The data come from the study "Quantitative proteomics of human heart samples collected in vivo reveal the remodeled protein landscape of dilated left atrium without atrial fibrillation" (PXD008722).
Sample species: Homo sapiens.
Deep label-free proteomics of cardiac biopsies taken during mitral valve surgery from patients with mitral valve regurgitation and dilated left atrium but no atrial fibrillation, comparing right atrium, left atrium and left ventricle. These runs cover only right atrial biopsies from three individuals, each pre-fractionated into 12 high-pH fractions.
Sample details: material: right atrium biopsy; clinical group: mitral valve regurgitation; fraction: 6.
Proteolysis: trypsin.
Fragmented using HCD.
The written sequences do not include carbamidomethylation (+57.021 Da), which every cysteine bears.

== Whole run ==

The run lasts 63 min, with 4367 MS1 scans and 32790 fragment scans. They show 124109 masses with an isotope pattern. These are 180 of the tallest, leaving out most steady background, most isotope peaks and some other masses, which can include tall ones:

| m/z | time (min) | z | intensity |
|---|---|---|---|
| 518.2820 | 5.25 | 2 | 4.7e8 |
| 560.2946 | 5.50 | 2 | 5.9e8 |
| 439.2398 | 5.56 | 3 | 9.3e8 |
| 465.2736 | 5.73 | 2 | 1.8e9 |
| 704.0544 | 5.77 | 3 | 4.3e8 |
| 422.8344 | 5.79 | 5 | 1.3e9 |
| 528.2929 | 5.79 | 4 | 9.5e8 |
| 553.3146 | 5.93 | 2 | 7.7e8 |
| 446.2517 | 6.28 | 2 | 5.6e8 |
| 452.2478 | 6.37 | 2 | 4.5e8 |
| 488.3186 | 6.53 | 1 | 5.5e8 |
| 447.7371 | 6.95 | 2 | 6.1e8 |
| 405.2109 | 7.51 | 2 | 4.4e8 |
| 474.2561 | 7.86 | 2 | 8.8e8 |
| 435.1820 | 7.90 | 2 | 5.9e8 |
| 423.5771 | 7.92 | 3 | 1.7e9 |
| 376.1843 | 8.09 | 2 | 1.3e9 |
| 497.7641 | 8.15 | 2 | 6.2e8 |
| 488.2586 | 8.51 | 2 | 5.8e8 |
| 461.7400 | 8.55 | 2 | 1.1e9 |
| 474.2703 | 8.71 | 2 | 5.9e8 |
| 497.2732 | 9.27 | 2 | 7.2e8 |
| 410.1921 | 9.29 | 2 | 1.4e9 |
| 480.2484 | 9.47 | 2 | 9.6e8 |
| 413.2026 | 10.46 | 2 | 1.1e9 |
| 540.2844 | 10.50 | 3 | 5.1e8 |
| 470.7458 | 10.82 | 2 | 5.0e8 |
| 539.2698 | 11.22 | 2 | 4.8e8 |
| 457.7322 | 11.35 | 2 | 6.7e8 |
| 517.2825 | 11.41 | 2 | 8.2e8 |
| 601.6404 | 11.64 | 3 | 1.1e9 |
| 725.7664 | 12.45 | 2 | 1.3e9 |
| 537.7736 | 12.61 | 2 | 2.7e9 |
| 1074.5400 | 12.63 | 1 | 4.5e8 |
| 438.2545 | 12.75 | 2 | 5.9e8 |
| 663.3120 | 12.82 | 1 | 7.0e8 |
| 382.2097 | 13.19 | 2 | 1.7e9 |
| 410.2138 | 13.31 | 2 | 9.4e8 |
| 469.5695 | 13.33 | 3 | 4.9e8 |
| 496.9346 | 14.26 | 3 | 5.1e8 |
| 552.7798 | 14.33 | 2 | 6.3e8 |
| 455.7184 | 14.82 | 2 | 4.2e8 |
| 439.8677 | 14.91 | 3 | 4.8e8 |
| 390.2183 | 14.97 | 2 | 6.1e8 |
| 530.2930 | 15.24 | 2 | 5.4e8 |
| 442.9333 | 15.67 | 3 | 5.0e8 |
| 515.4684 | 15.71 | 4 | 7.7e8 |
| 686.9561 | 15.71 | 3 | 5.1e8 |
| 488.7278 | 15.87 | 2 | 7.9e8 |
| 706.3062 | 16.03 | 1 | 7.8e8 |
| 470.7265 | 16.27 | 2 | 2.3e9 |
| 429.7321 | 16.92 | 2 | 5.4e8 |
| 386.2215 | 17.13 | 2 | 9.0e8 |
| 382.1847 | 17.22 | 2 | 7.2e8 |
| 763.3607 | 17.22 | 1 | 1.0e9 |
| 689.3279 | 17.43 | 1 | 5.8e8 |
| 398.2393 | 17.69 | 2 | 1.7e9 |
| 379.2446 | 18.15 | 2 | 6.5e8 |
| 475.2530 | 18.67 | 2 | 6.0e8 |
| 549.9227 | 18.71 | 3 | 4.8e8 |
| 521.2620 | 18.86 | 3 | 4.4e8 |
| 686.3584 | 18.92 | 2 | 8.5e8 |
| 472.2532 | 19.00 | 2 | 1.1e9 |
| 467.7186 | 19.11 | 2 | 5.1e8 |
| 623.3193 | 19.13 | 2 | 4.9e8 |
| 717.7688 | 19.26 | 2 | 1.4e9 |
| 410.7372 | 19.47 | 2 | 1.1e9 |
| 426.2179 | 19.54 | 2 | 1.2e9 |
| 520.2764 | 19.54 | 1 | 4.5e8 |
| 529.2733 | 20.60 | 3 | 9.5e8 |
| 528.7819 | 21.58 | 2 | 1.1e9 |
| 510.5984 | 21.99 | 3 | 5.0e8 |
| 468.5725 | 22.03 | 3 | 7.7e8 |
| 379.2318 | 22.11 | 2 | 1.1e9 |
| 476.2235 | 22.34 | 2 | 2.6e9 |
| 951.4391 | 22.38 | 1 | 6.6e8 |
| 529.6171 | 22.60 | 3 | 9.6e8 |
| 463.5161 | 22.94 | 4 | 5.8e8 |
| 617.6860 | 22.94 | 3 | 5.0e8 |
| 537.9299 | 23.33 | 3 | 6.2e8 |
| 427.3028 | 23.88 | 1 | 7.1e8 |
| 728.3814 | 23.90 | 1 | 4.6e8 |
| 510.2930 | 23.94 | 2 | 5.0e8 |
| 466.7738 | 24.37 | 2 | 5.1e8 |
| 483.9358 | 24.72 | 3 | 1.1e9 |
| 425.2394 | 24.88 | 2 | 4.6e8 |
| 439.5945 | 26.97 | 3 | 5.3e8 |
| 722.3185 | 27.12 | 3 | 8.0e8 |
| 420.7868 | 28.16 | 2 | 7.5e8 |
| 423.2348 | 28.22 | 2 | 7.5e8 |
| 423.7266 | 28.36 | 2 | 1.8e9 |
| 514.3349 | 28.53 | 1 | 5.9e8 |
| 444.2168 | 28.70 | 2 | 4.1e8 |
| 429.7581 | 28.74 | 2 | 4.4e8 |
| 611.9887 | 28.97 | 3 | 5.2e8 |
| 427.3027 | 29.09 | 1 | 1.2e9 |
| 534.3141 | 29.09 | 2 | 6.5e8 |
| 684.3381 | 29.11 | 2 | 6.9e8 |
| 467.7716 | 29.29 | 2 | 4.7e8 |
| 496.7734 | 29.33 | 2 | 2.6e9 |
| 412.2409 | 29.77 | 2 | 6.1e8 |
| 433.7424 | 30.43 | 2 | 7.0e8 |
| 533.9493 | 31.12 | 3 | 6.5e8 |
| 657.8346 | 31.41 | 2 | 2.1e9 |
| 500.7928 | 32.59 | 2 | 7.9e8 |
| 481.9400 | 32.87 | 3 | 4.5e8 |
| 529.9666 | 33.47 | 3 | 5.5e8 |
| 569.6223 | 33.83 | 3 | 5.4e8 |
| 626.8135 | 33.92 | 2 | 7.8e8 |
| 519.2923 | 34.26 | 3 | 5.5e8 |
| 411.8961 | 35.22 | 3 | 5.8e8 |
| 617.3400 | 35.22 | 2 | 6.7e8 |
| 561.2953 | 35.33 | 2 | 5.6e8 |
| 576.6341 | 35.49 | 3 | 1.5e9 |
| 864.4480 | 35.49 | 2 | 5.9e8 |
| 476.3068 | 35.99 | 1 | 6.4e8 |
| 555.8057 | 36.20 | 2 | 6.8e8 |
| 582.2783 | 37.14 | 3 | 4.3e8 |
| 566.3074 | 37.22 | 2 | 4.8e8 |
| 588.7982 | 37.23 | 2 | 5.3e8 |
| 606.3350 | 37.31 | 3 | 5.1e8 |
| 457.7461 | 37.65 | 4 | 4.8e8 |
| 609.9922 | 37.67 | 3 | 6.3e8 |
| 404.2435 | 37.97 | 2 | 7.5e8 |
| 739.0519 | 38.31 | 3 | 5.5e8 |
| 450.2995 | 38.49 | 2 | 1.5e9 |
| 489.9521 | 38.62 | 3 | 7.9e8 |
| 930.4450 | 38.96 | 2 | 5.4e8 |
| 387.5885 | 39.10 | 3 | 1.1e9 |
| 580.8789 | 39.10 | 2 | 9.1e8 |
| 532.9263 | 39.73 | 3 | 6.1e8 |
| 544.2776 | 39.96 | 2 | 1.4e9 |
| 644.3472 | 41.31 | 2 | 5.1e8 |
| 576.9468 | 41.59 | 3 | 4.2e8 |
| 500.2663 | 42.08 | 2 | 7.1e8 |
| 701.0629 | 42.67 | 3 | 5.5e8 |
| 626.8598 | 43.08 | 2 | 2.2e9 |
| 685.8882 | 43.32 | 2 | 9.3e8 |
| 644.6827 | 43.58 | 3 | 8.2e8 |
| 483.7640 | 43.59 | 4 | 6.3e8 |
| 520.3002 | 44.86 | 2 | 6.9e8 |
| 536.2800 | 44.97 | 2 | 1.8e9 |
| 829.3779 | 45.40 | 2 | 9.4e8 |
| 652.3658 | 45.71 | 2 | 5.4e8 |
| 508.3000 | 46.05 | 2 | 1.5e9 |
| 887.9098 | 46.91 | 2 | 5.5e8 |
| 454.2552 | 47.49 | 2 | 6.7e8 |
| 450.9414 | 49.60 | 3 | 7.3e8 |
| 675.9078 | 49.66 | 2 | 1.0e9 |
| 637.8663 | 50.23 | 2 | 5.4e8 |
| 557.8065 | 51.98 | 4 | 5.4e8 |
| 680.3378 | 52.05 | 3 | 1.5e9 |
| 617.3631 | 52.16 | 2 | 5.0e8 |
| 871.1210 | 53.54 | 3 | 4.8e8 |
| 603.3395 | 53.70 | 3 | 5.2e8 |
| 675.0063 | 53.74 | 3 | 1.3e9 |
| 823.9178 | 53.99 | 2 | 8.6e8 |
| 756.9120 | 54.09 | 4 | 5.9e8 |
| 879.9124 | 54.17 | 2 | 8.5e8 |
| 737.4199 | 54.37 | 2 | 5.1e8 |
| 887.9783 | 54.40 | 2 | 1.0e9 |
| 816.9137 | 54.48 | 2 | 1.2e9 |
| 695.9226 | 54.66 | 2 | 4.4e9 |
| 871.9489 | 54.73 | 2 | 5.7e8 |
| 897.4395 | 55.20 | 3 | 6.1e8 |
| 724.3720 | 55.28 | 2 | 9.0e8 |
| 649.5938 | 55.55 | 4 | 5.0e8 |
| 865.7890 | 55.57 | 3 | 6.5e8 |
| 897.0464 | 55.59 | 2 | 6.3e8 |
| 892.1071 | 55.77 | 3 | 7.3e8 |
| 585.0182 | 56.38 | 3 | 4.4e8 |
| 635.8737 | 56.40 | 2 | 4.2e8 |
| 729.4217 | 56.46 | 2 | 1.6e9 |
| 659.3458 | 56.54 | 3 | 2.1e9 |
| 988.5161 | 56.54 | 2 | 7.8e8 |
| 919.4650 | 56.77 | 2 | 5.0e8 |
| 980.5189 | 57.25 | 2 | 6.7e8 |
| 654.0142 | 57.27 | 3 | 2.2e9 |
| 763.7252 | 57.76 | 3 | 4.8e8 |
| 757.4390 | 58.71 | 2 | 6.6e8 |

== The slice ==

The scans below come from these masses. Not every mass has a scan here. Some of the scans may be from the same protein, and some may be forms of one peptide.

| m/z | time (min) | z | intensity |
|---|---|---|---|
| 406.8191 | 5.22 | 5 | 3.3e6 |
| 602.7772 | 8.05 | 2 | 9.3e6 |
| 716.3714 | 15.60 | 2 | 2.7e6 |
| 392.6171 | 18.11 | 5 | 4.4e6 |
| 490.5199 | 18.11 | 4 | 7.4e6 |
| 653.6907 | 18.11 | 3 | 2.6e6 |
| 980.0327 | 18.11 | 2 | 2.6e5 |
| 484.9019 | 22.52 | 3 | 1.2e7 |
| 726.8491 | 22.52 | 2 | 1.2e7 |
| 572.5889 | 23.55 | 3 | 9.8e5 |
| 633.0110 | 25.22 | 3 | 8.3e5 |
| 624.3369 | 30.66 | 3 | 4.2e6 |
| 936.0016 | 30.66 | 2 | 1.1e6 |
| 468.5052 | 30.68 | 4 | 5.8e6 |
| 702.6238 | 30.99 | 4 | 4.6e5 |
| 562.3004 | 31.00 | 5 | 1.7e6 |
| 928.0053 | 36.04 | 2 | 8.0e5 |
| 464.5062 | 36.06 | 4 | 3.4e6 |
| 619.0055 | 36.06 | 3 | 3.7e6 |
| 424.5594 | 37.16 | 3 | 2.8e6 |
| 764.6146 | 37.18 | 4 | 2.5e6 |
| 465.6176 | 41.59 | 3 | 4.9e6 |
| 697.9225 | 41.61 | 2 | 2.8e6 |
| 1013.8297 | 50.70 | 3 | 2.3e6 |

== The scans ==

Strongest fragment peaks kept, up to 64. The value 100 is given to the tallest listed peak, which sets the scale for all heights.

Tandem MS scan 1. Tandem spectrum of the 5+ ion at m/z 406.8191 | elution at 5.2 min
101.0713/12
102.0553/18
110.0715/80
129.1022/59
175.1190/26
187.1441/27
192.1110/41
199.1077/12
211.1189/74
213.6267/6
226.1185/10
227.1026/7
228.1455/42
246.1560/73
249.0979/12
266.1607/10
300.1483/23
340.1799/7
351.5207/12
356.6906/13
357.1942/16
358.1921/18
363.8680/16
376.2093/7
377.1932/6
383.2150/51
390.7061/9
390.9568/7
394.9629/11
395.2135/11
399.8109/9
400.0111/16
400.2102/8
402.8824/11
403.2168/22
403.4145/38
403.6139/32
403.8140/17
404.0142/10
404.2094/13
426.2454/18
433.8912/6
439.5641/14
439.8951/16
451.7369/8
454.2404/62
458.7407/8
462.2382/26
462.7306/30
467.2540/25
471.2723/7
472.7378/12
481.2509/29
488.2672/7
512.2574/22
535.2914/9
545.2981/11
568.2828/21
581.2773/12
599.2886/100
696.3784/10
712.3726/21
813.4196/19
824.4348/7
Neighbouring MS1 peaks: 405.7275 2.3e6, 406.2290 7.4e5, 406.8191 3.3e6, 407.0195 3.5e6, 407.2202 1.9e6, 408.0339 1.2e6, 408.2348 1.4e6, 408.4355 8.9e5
Proposed sequence: ARPENKQHKQTLSEHAR (confidence 99%)
Protein: Atypical kinase COQ8A, mitochondrial (COQ8A, Q8NI60)
Fragment matches: y5 (599.2886) | Imm-H (110.0715) | b2-NH3 (211.1189) | y2 (246.1560) | b4 (454.2404) | y3 (383.2150) | b2 (228.1455) | y3^2 (192.1110) | prec-NH3^5 (403.4145) | prec-NH3^5 isotope (403.6139) | y8-NH3^2 (462.7306) | b8^2 (481.2509) | y1 (175.1190) | y8-H2O^2 (462.2382) | y5^2 (300.1483) | prec-H2O^5 (403.2168) | y4 (512.2574) | y6 (712.3726) | b5 (568.2828) | y7 (813.4196) | Imm-E (102.0553) | a4 (426.2454) | prec-NH3^5 2nd isotope (403.8140) | y9^3 (357.1942) | b9^3 (363.8680) | y6^2 (356.6906) | b7-NH3^2 (404.2094) | PE-CO internal (199.1077) | y5-H2O (581.2773) | Imm-Q (101.0713) | b8-NH3^2 (472.7378) | b9^2 (545.2981) | y10^3 (402.8824) | b6 (696.3784) | prec-NH3^5 3rd isotope (404.0142) | HK internal (266.1607) | y9^2 (535.2914) | PE internal (227.1026) | y12^3 (488.2672) | b7 (824.4348) | b6-NH3^2 (340.1799)

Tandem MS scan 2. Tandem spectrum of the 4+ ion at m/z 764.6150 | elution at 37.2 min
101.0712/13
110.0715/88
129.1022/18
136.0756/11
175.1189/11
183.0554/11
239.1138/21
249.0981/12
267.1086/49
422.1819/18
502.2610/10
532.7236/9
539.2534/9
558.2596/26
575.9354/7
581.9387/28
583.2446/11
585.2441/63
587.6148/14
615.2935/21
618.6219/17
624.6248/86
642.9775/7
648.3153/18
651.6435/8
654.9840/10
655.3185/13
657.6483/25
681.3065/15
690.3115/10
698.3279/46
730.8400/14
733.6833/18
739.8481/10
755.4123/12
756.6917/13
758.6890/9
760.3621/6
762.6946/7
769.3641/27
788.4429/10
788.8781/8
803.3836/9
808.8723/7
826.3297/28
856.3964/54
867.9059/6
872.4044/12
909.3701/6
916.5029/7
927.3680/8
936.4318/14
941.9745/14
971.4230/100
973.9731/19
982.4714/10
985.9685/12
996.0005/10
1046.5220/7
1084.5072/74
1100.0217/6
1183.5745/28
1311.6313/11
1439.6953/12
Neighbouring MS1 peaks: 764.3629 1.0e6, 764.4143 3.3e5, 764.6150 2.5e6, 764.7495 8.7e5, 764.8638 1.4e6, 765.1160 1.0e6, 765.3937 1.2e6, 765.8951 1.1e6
Proposed sequence: HETASQGDTHTLTVHGAQVLDSAIYSCR via the M+1 peak (confidence 99%)
Protein: Obscurin (OBSCN, Q5VST9)
Fragment matches: y8 (971.4230) | Imm-H (110.0715) | b18^3 (624.6248) | y9 (1084.5072) | y4 (585.2441) | y7 (856.3964) | b2 (267.1086) | y5 (698.3279) | b17^3 (581.9387) | y10 (1183.5745) | b8 (826.3297) | y6 (769.3641) | b16^3 (558.2596) | b19^3 (657.6483) | a2 (239.1138) | b21^3 (733.6833) | y3 (422.1819) | y5-NH3 (681.3065) | b18^2 (936.4318) | b14-H2O^2 (730.8400) | Imm-Q (101.0712) | b2-H2O (249.0981) | b19^2 (985.9685) | y13 (1439.6953) | b17^2 (872.4044) | y11 (1311.6313) | y1 (175.1189) | b11^2 (583.2446) | Imm-Y (136.0756) | b13^2 (690.3115) | b14^2 (739.8481) | y18^2 (996.0005) | b10^2 (532.7236) | b15^3 (539.2534) | y14^2 (788.8781) | b22^3 (762.6946) | b21^2 (1100.0217) | b9-H2O (909.3701)

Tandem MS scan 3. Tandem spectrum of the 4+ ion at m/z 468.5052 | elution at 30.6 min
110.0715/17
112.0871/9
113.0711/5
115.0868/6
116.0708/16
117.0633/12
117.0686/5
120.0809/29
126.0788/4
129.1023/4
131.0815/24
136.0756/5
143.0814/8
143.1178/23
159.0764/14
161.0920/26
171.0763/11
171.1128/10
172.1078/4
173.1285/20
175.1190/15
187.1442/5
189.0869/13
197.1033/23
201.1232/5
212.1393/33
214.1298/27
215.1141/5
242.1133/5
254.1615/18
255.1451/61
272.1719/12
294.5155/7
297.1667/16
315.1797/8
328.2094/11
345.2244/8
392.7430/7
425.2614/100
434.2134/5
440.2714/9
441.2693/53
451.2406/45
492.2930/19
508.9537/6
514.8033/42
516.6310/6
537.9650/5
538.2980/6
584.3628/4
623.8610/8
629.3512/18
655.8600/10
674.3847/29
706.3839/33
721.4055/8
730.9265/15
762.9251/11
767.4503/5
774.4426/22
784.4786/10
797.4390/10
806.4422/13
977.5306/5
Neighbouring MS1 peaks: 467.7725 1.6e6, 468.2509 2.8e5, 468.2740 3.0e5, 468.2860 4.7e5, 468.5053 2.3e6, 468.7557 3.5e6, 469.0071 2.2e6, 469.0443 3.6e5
Proposed sequence: TSASLTIRPM[Oxidation]PAHFIGR (confidence 99%)
Protein: Obscurin (OBSCN, Q5VST9)
Fragment matches: y12^2 (706.3839) | y12-CH4SO^2 (674.3847) | Imm-F (120.0809) | y2-H2O (214.1298) | a2 (161.0920) | y14-CH4SO^2 (774.4426) | y4 (492.2930) | y5 (629.3512) | Imm-H (110.0715) | y1 (175.1190) | y13-CH4SO^2 (730.9265) | b2 (189.0869) | y14^2 (806.4422) | b2-H2O (171.0763) | y13^2 (762.9251) | y7 (797.4390) | y11^2 (655.8600) | Imm-R-NH3 (112.0871) | y3 (345.2244) | y11-CH4SO^2 (623.8610) | y5^2 (315.1797) | y14^3 isotope (538.2980) | y13^3 (508.9537) | y9-CH4SO (977.5306) | y14^3 (537.9650) | b3-H2O (242.1133) | y2-NH3 (215.1141)

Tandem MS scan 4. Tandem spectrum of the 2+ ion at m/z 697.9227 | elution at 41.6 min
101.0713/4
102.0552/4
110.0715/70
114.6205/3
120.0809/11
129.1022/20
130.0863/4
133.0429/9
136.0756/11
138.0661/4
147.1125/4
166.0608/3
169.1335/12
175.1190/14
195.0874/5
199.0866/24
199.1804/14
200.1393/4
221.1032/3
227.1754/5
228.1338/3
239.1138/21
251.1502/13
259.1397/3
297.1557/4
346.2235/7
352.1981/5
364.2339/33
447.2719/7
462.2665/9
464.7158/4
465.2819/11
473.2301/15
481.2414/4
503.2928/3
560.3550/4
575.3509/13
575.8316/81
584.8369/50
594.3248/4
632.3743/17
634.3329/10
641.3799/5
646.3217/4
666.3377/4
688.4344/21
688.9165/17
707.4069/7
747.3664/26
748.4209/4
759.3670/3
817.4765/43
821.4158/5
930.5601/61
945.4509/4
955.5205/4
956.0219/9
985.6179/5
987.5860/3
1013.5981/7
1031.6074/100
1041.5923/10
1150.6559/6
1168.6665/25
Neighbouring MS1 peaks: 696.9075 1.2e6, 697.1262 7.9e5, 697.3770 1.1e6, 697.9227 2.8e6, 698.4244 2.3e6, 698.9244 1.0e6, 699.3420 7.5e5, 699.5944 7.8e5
Proposed sequence: ILHTLEIISVTR (confidence 99%)
Protein: Obscurin (OBSCN, Q5VST9)
Fragment matches: y9 (1031.6074) | y10-H2O^2 (575.8316) | Imm-H (110.0715) | y8 (930.5601) | y10^2 (584.8369) | y7 (817.4765) | b3 (364.2339) | y10 (1168.6665) | y6 (688.4344) | HT internal (239.1138) | y11-H2O^2 (632.3743) | prec-H2O^2 (688.9165) | y1 (175.1190) | a2 (199.1804) | y5 (575.3509) | LH internal (251.1502) | b4 (465.2819) | y4 (462.2665) | b3-H2O (346.2235) | b4-H2O (447.2719) | y9-H2O (1013.5981) | b6 (707.4069) | y10-H2O (1150.6559) | LHT internal (352.1981) | y11^2 (641.3799) | b2 (227.1754) | Imm-E (102.0552) | b5-H2O (560.3550) | HTLE internal (481.2414) | HT-H2O internal (221.1032) | y2-NH3 (259.1397)

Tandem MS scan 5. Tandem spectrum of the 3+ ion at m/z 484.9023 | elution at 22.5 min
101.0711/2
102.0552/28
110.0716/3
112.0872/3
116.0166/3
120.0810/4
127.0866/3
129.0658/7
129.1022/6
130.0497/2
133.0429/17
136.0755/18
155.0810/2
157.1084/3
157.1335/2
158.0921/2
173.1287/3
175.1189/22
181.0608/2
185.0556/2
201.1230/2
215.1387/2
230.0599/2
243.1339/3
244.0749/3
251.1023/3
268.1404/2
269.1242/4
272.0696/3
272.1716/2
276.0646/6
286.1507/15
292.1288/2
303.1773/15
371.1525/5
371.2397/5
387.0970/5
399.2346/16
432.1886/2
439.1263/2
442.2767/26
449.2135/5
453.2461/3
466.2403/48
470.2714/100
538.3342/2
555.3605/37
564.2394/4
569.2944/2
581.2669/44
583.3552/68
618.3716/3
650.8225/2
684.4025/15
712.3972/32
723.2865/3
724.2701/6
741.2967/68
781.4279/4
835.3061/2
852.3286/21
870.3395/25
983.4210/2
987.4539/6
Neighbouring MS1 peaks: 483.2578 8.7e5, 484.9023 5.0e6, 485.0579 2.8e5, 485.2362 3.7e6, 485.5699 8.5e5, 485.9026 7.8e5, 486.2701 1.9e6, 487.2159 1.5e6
Proposed sequence: RELALECDYQR (confidence 99%)
Protein: Atypical kinase COQ8A, mitochondrial (COQ8A, Q8NI60)
Fragment matches: b4 (470.2714) | y5 (741.2967) | b5 (583.3552) | y3 (466.2403) | y4 (581.2669) | a5 (555.3605) | b6 (712.3972) | Imm-E (102.0552) | a4 (442.2767) | y6 (870.3395) | y1 (175.1189) | y6-H2O (852.3286) | Imm-Y (136.0755) | Imm-C(cam) (133.0429) | b3 (399.2346) | b2 (286.1507) | y2 (303.1773) | a6 (684.4025) | y5-NH3 (724.2701) | b8 (987.4539) | CD internal (276.0646) | a3 (371.2397) | y3-NH3 (449.2135) | y5^2 (371.1525) | b2-NH3 (269.1242) | y4-NH3 (564.2394) | y1-H2O (157.1084) | EL internal (243.1339) | Imm-R-NH3 (112.0872) | b4-NH3 (453.2461) | y5-H2O (723.2865) | YQ internal (292.1288) | y7 (983.4210) | CDY internal (439.1263) | y1-NH3 (158.0921) | EL-CO internal (215.1387) | Imm-Q (101.0711) | b2-H2O (268.1404)

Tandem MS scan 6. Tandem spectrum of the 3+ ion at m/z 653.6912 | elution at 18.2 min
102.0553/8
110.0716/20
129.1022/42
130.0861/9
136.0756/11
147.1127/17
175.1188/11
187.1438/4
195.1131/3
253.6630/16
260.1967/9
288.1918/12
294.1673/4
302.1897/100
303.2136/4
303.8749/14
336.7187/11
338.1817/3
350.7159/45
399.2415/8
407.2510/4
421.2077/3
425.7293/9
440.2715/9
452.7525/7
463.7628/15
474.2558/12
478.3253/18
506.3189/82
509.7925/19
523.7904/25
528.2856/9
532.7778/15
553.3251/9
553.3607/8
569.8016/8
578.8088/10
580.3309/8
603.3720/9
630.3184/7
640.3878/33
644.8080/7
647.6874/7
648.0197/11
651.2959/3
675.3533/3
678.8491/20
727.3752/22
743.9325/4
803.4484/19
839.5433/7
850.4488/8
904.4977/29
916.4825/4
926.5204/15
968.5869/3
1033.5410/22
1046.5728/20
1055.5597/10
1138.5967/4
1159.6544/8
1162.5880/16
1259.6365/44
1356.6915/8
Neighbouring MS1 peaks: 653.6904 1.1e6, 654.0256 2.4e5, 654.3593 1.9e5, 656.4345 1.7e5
Proposed sequence: HRLVPPPEETYSLHRK (confidence 99%)
Protein: Atypical kinase COQ8A, mitochondrial (COQ8A, Q8NI60)
Fragment matches: b5^2 (302.1897) | b4 (506.3189) | b6^2 (350.7159) | y10 (1259.6365) | y1-H2O (129.1022) | y5 (640.3878) | y7 (904.4977) | y8 (1033.5410) | y12^2 (727.3752) | y11^2 (678.8491) | Imm-H (110.0716) | y6 (803.4484) | a4 (478.3253) | y1 (147.1127) | b4^2 (253.6630) | y9 (1162.5880) | b8 (926.5204) | b8^2 (463.7628) | Imm-Y (136.0756) | prec-NH3^3 (648.0197) | b9 (1055.5597) | b10^2 (578.8088) | y1-NH3 (130.0861) | b9^2 (528.2856) | b5 (603.3720) | y3 (440.2715) | b10-H2O^2 (569.8016) | Imm-E (102.0553) | y11 (1356.6915) | b7^2 (399.2415) | y4 (553.3607) | y10^2 (630.3184) | prec-H2O^3 (647.6874) | y7^2 (452.7525) | y2 (303.2136) | b2 (294.1673) | b10-H2O (1138.5967) | b3 (407.2510) | PPPEET internal (651.2959) | PP internal (195.1131) | PPPE internal (421.2077) | SLH internal (338.1817)

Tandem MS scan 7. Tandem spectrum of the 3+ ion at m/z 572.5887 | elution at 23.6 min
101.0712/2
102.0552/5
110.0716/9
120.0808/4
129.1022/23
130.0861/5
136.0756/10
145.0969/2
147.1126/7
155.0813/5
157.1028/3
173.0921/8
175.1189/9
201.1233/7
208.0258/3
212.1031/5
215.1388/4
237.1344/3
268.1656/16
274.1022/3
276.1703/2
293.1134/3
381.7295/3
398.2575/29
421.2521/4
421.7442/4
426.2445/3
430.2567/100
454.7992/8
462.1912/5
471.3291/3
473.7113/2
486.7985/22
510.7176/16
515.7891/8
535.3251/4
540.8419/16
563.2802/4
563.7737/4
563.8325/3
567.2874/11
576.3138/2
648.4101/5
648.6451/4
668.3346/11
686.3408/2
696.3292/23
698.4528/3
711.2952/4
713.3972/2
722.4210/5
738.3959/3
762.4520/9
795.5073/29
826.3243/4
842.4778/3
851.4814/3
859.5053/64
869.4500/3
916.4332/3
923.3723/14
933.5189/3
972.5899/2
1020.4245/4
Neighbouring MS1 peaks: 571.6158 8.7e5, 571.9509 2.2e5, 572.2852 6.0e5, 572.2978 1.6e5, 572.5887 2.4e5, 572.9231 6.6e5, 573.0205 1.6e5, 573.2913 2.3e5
Proposed sequence: RSPPEEPPDFCCPK (confidence 90%)
Protein: NF-kappa-B essential modulator (IKBKG, Q9Y6K9)
Fragment matches: y1-H2O (129.1022) | b6 (696.3292) | y8^2 (510.7176) | y7 (923.3723) | a6 (668.3346) | b5 (567.2874) | y1 (147.1126) | Imm-E (102.0552) | y7^2 (462.1912) | y1-NH3 (130.0861) | y8 (1020.4245) | y6 (826.3243) | Imm-F (120.0808) | y5 (711.2952) | y4-NH3^2 (274.1022)

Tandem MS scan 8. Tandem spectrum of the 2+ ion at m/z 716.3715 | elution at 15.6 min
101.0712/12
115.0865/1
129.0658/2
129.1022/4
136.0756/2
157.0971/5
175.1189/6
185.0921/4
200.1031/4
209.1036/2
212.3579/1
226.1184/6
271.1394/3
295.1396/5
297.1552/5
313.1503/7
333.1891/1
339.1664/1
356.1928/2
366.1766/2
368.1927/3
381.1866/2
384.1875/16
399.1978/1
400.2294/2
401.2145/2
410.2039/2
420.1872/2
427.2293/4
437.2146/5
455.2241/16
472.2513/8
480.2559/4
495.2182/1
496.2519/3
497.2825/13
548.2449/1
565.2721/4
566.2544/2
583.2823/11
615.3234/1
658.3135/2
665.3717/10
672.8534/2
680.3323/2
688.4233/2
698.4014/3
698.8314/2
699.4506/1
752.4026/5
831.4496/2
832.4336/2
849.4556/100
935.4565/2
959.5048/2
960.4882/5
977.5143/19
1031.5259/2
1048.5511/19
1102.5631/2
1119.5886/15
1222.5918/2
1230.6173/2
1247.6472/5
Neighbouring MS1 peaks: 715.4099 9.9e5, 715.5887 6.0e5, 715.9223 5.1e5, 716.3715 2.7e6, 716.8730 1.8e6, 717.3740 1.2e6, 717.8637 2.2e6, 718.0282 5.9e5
Proposed sequence: SPQAAQPSPAPPGAR (confidence 99%)
Protein: Potassium/sodium hyperpolarization-activated cyclic nucleotide-gated channel 4 (HCN4, Q9Y3Q4)
Fragment matches: y9 (849.4556) | y10 (977.5143) | y11 (1048.5511) | b5 (455.2241) | b4 (384.1875) | y12 (1119.5886) | y5 (497.2825) | Imm-Q (101.0712) | b6 (583.2823) | y7 (665.3717) | b3 (313.1503) | PQ internal (226.1184) | y1 (175.1189) | a2 (157.0971) | y10-NH3 (960.4882) | PQA internal (297.1552) | b3-H2O (295.1396) | y13 (1247.6472) | b5-H2O (437.2146) | y8 (752.4026) | b2 (185.0921) | b6-H2O (565.2721) | y5-NH3 (480.2559) | a5 (427.2293) | QA internal (200.1031) | y8-NH3^2 (368.1927) | PQAAQ internal (496.2519) | QAA internal (271.1394) | y10-H2O (959.5048) | b4-H2O (366.1766) | y9-H2O (831.4496) | y4 (400.2294) | y13-NH3 (1230.6173) | b6-NH3 (566.2544) | a4 (356.1928) | y14^2 (672.8534) | y12-NH3 (1102.5631) | GA internal (129.0658) | QPSP internal (410.2039) | b10 (935.4565) | y11-NH3 (1031.5259) | b7 (680.3323) | y9-NH3 (832.4336) | QAAQ internal (399.1978) | y13-H2O^2 (615.3234) | y7^2 (333.1891)

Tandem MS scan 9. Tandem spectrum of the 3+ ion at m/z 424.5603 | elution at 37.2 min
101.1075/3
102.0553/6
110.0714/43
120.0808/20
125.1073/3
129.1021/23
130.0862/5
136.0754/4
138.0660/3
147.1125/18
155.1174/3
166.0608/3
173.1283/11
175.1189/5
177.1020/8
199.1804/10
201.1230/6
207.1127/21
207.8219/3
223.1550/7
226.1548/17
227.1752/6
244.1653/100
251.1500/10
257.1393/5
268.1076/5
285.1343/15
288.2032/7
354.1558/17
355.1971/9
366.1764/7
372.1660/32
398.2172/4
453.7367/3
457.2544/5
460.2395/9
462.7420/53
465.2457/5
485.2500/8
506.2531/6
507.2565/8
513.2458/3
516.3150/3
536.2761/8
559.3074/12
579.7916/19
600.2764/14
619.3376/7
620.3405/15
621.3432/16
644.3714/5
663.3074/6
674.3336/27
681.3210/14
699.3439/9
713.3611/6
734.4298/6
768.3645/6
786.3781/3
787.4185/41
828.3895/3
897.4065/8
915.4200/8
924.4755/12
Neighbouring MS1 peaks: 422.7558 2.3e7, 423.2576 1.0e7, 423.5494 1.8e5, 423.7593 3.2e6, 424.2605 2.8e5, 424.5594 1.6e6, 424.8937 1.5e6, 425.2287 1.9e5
Proposed sequence: LSFHLDVSEPK (confidence 99%)
Protein: Obscurin (OBSCN, Q5VST9)
Fragment matches: y2 (244.1653) | y8^2 (462.7420) | Imm-H (110.0714) | y7 (787.4185) | SFH internal (372.1660) | y6 (674.3336) | y1-H2O (129.1021) | Imm-F (120.0808) | y10^2 (579.7916) | y1 (147.1125) | SFH-H2O internal (354.1558) | y2-H2O (226.1548) | FH internal (285.1343) | y8 (924.4755) | y5 (559.3074) | a2 (173.1283) | HL internal (251.1500) | y4 (460.2395) | y3-H2O (355.1971) | y9^2 (536.2761) | b4 (485.2500) | HLD internal (366.1764) | HL-CO internal (223.1550) | b6 (713.3611) | Imm-E (102.0553) | b2 (201.1230) | a4 (457.2544) | y1-NH3 (130.0862) | FH-CO internal (257.1393) | HLDV internal (465.2457) | FHL internal (398.2172) | FHLD internal (513.2458) | Imm-K (101.1075) | y8-H2O^2 (453.7367)

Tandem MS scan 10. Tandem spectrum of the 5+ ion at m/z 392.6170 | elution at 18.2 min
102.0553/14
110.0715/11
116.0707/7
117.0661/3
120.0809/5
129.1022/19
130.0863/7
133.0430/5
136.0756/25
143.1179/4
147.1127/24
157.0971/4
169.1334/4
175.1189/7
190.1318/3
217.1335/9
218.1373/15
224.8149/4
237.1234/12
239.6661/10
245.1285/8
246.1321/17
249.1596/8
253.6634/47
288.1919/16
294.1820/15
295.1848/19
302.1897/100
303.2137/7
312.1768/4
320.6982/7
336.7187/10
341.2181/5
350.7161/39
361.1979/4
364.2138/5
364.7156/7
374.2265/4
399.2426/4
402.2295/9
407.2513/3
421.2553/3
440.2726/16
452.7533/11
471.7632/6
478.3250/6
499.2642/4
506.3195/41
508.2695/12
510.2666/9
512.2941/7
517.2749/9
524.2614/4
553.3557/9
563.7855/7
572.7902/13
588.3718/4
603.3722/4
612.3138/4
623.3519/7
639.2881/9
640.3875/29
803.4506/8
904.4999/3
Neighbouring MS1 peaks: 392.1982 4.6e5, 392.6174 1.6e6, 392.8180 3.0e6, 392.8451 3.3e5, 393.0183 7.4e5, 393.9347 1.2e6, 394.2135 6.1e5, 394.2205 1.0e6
The same neutral mass as scan 6, at another charge and at about the same time. Shared peaks include that scan's y1, y2, y3, y4, y5, y6, y7 and y7^2.
Proposed sequence: HRLVPPPEETYSLHRK (confidence 99%)
Protein: Atypical kinase COQ8A, mitochondrial (COQ8A, Q8NI60)
Fragment matches: b5^2 (302.1897) | b4^2 (253.6634) | b4 (506.3195) | b6^2 (350.7161) | y5 (640.3875) | Imm-Y (136.0756) | y1 (147.1127) | y1-H2O (129.1022) | y3 (440.2726) | VPP internal (294.1820) | Imm-E (102.0553) | y9-H2O^2 (572.7902) | y8-H2O^2 (508.2695) | Imm-H (110.0715) | y7^2 (452.7533) | y4 (553.3557) | y6^2 (402.2295) | y8^2 (517.2749) | y6 (803.4506) | y1-NH3 (130.0863) | y2 (303.2137) | y5^2 (320.6982) | a4 (478.3250) | b7^2 (399.2426) | b5 (603.3722) | b3 (407.2513) | y7 (904.4999)

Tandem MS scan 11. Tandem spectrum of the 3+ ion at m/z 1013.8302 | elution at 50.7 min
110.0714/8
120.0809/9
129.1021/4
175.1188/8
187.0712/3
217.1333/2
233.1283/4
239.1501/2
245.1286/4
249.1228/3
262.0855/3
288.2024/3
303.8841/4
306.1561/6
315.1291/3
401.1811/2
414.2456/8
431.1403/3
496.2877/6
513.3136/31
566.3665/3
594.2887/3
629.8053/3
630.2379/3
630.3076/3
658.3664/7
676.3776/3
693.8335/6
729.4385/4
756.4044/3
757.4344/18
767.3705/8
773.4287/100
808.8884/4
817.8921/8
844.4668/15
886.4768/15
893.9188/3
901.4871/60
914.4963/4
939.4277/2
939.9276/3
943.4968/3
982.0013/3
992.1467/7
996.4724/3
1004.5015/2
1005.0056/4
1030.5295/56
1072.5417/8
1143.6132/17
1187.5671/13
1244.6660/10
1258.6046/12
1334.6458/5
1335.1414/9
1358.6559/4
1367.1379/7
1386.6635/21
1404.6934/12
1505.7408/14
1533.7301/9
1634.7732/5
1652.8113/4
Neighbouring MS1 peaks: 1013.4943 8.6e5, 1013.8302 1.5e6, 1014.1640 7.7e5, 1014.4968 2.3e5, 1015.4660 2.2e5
Proposed sequence: VRASPFVEGEDAQFTCTIEGAPYPQIR via the M+1 peak (confidence 99%)
Protein: Obscurin (OBSCN, Q5VST9)
Fragment matches: y6 (773.4287) | y8 (901.4871) | y9 (1030.5295) | y4 (513.3136) | b13 (1386.6635) | b7 (757.4344) | y10 (1143.6132) | y7 (844.4668) | b8 (886.4768) | y13 (1505.7408) | b11 (1187.5671) | y12 (1404.6934) | b12 (1258.6046) | y11 (1244.6660) | b2-NH3^2 (120.0809) | b14 (1533.7301) | b15^2 (817.8921) | b10 (1072.5417) | y1 (175.1188) | b4 (414.2456) | b14^2 (767.3705) | b6 (658.3664) | b25-H2O^2 (1367.1379) | b13^2 (693.8335) | y4-NH3 (496.2877) | b15 (1634.7732) | y14 (1652.8113) | a7 (729.4385) | b15-H2O^2 (808.8884) | PF internal (245.1286) | TC internal (262.0855) | b12^2 isotope (630.3076) | EG internal (187.0712) | b11^2 (594.2887) | b17-NH3^2 (939.9276) | b12^2 (629.8053) | b9 (943.4968) | y5 (676.3776) | y2 (288.2024) | DAQ internal (315.1291) | FT internal (249.1228) | EGED internal (431.1403) | y6-NH3 (756.4044) | b17-H2O^2 (939.4277) | b2-NH3 (239.1501) | PF-CO internal (217.1333)

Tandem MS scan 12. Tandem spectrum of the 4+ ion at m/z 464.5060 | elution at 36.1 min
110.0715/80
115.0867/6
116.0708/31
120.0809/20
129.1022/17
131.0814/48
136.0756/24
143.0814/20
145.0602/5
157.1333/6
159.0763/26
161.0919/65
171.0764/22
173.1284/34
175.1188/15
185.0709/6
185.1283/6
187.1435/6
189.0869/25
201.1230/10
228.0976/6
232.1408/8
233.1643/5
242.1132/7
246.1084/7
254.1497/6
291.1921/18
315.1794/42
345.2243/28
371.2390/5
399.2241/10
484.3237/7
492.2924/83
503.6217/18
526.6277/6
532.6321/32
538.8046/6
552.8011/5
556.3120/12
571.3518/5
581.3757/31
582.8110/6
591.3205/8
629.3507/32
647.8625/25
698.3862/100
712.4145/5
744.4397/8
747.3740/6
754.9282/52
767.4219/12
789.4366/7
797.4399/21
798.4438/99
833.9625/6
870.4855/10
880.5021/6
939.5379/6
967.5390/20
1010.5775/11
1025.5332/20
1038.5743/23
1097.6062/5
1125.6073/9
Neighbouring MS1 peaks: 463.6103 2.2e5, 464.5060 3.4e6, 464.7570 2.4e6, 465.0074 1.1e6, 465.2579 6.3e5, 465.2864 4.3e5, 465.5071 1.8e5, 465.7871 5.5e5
Compared with scan 3, the neutral mass is about 16.00 Da lighter. The peaks in common include that scan's b2, y1, y3, y4, y5, y5^2 and y7. Shifted by that mass, divided by the ion's charge: that scan's y11^2 to 647.8625, y12^2 to 698.3862, y13^2 to 754.9282, y13^3 to 503.6217, y14^2 to 798.4438.
Proposed sequence: TSASLTIRPMPAHFIGR (confidence 99%)
Protein: Obscurin (OBSCN, Q5VST9)
Fragment matches: y12^2 (698.3862) | y14^2 (798.4438) | y4 (492.2924) | Imm-H (110.0715) | a2 (161.0919) | y13^2 (754.9282) | SA-CO internal (131.0814) | y5^2 (315.1794) | SL-CO internal (173.1284) | y5 (629.3507) | y14^3 (532.6321) | y3 (345.2243) | SA internal (159.0763) | y11^2 (647.8625) | b2 (189.0869) | b2-H2O (171.0764) | y7 (797.4399) | Imm-F (120.0809) | y9 (1025.5332) | y13^3 (503.6217) | y1 (175.1188) | y15^3 (556.3120) | SL internal (201.1230) | y7^2 (399.2241) | y2 (232.1408) | y10^2 (591.3205) | SAS internal (246.1084) | y14-H2O^2 (789.4366) | LTIR internal (484.3237) | b3-H2O (242.1132) | SAS-H2O internal (228.0976) | b14-NH3^2 (747.3740) | y15^2 (833.9625) | y10-NH3^2 (582.8110) | TIR internal (371.2390)

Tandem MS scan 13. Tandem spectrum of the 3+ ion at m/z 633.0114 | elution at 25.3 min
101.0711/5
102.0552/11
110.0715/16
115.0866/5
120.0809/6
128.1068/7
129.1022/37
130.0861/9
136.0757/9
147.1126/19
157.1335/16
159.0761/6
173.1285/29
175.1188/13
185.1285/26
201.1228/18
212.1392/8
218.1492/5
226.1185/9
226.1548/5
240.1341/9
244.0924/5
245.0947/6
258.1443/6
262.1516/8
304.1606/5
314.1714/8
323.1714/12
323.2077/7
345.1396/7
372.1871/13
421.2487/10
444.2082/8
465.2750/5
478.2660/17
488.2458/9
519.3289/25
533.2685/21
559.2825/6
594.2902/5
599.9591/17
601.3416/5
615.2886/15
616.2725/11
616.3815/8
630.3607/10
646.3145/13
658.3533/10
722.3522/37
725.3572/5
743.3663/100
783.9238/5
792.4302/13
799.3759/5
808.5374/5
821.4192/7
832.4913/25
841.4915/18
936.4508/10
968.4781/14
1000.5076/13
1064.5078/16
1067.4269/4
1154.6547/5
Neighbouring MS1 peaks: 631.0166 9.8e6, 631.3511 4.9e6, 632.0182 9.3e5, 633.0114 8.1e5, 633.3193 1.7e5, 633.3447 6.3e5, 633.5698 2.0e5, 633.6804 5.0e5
Proposed sequence: LAEPPKPVPPQPSAPESR (confidence 99%)
Protein: Obscurin (OBSCN, Q5VST9)
Fragment matches: y7 (743.3663) | b2 (185.1285) | b8 (832.4913) | PPKPV internal (519.3289) | y10^2 (533.2685) | a2 (157.1335) | y9 (968.4781) | y6 (646.3145) | y7^2 (372.1871) | y1 (175.1188) | y15^2 (792.4302) | PPQ internal (323.1714) | Imm-E (102.0552) | y4 (488.2458) | b3 (314.1714) | y2 (262.1516) | PPKPVP internal (616.3815) | PPK internal (323.2077) | y5 (559.2825) | Imm-Q (101.0711) | b9^2 (465.2750) | b11 (1154.6547) | y7-H2O (725.3572) | y15-NH3^2 (783.9238)

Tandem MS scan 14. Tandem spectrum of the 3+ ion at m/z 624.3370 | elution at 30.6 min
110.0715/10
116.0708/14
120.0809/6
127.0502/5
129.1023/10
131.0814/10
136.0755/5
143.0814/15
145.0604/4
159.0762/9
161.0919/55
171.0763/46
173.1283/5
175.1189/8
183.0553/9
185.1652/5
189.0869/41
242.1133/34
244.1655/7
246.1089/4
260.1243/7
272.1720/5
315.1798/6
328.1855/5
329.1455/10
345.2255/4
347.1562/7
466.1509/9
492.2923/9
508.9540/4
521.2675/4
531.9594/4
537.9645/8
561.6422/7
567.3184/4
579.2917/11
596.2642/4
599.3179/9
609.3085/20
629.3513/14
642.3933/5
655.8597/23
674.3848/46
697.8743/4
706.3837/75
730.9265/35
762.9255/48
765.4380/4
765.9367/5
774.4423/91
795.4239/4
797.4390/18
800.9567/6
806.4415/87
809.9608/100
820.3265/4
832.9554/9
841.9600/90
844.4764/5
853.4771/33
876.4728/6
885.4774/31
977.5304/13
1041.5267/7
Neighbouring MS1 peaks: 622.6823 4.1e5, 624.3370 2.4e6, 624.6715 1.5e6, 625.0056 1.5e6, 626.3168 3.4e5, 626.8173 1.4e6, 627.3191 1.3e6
The same neutral mass as scan 3, in a different charge state and at about the same time. Shared peaks include scan 3's y5, y5^2, y7, y11^2, y12^2, y13^2, y14^2 and y14^3.
Proposed sequence: TSASLTIRPM[Oxidation]PAHFIGR (confidence 99%)
Protein: Obscurin (OBSCN, Q5VST9)
Fragment matches: y15-CH4SO^2 (809.9608) | y14-CH4SO^2 (774.4423) | y15^2 (841.9600) | y14^2 (806.4415) | y12^2 (706.3837) | a2 (161.0919) | y13^2 (762.9255) | b2-H2O (171.0763) | y12-CH4SO^2 (674.3848) | b2 (189.0869) | y13-CH4SO^2 (730.9265) | b3-H2O (242.1133) | y16-CH4SO^2 (853.4771) | y16^2 (885.4774) | y11^2 (655.8597) | y7 (797.4390) | y5 (629.3513) | y9-CH4SO (977.5304) | b4-H2O (329.1455) | Imm-H (110.0715) | SA-CO internal (131.0814) | SA internal (159.0762) | y10^2 (599.3179) | y4 (492.2923) | y15-H2O^2 (832.9554) | y1 (175.1189) | y14^3 (537.9645) | y9 (1041.5267) | b4 (347.1562) | b3 (260.1243) | y15^3 (561.6422) | y5^2 (315.1798) | y16-H2O^2 (876.4728) | Imm-F (120.0809) | y12-NH3^2 (697.8743) | y3 (345.2255) | SAS internal (246.1089) | y9^2 (521.2675) | y10-CH4SO^2 (567.3184)

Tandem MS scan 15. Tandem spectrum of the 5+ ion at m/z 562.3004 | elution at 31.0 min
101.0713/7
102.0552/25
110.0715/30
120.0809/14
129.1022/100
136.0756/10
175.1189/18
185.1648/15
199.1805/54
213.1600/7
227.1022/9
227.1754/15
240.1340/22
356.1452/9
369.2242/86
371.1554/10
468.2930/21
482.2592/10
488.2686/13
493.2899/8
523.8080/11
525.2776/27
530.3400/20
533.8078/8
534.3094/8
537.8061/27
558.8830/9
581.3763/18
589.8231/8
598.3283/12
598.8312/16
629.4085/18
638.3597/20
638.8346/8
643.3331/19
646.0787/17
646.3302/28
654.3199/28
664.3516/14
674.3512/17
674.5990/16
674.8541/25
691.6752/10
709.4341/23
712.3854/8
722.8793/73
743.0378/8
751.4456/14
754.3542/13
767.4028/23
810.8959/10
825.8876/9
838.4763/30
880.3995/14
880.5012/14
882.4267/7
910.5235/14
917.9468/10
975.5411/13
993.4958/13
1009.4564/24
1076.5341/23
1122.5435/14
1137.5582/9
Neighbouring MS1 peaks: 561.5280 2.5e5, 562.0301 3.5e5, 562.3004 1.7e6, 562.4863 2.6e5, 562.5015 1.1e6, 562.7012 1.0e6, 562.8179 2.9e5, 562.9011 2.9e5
Proposed sequence: LLVRGPDEPEEKPASDVHEQLVPPR (confidence 99%)
Protein: Obscurin (OBSCN, Q5VST9)
Fragment matches: y3 (369.2242) | y13^2 (722.8793) | a2 (199.1805) | y7 (838.4763) | Imm-H (110.0715) | y9^2 (537.8061) | Imm-E (102.0552) | y12^2 isotope (674.8541) | y6 (709.4341) | y4 (468.2930) | y17^3 (643.3331) | y5 (581.3763) | y1 (175.1189) | y12^2 (674.3512) | LV-CO internal (185.1648) | b2 (227.1754) | b7 (751.4456) | y8^2 (488.2686) | y8 (975.5411) | PASD internal (371.1554) | y13^3 (482.2592) | EP internal (227.1022) | EPE internal (356.1452) | b20^3 (743.0378) | y11^2 (638.8346) | LV internal (213.1600) | Imm-Q (101.0713)

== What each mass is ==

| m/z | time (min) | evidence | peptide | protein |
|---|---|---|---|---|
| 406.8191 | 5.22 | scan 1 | ARPENKQHKQTLSEHAR | COQ8A |
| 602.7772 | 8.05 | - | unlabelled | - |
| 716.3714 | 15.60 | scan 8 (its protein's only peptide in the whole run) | SPQAAQPSPAPPGAR | HCN4 (rests on one peptide) |
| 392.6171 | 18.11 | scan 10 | HRLVPPPEETYSLHRK | COQ8A |
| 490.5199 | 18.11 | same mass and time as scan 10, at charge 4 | HRLVPPPEETYSLHRK | COQ8A |
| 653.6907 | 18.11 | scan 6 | HRLVPPPEETYSLHRK | COQ8A |
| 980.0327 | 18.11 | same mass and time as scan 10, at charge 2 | HRLVPPPEETYSLHRK | COQ8A |
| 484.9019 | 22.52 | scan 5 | RELALECDYQR | COQ8A |
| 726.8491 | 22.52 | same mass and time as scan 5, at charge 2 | RELALECDYQR | COQ8A |
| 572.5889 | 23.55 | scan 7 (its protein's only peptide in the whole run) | RSPPEEPPDFCCPK | IKBKG (rests on one peptide) |
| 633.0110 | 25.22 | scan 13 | LAEPPKPVPPQPSAPESR | OBSCN |
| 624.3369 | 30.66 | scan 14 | TSASLTIRPM[Oxidation]PAHFIGR | OBSCN |
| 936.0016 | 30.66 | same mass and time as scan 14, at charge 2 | TSASLTIRPM[Oxidation]PAHFIGR | OBSCN |
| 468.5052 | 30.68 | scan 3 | TSASLTIRPM[Oxidation]PAHFIGR | OBSCN |
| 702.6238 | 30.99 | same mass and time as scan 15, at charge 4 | LLVRGPDEPEEKPASDVHEQLVPPR | OBSCN |
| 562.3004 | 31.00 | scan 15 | LLVRGPDEPEEKPASDVHEQLVPPR | OBSCN |
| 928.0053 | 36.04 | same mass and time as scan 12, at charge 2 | TSASLTIRPMPAHFIGR | OBSCN |
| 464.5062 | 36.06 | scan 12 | TSASLTIRPMPAHFIGR | OBSCN |
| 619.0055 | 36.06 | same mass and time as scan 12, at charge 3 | TSASLTIRPMPAHFIGR | OBSCN |
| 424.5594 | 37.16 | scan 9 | LSFHLDVSEPK | OBSCN |
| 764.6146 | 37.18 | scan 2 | HETASQGDTHTLTVHGAQVLDSAIYSCR via the M+1 peak | OBSCN |
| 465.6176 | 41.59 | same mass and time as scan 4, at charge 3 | ILHTLEIISVTR | OBSCN |
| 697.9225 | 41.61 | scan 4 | ILHTLEIISVTR | OBSCN |
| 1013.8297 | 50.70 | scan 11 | VRASPFVEGEDAQFTCTIEGAPYPQIR via the M+1 peak | OBSCN |

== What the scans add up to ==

- Scans 1, 5, 6 and 10: 3 peptides of Atypical kinase COQ8A, mitochondrial (COQ8A, Q8NI60). These scans cover residues 186-202, 400-410 and 597-612 of its 647 residues.
- Scans 2, 3, 4, 9, 11, 12, 13, 14 and 15: 7 peptides of Obscurin (OBSCN, Q5VST9). These scans cover residues 1337-1347, 1765-1792, 3351-3367, 4616-4633, 5314-5325, 5348-5372 and 6114-6140 of its 7968 residues.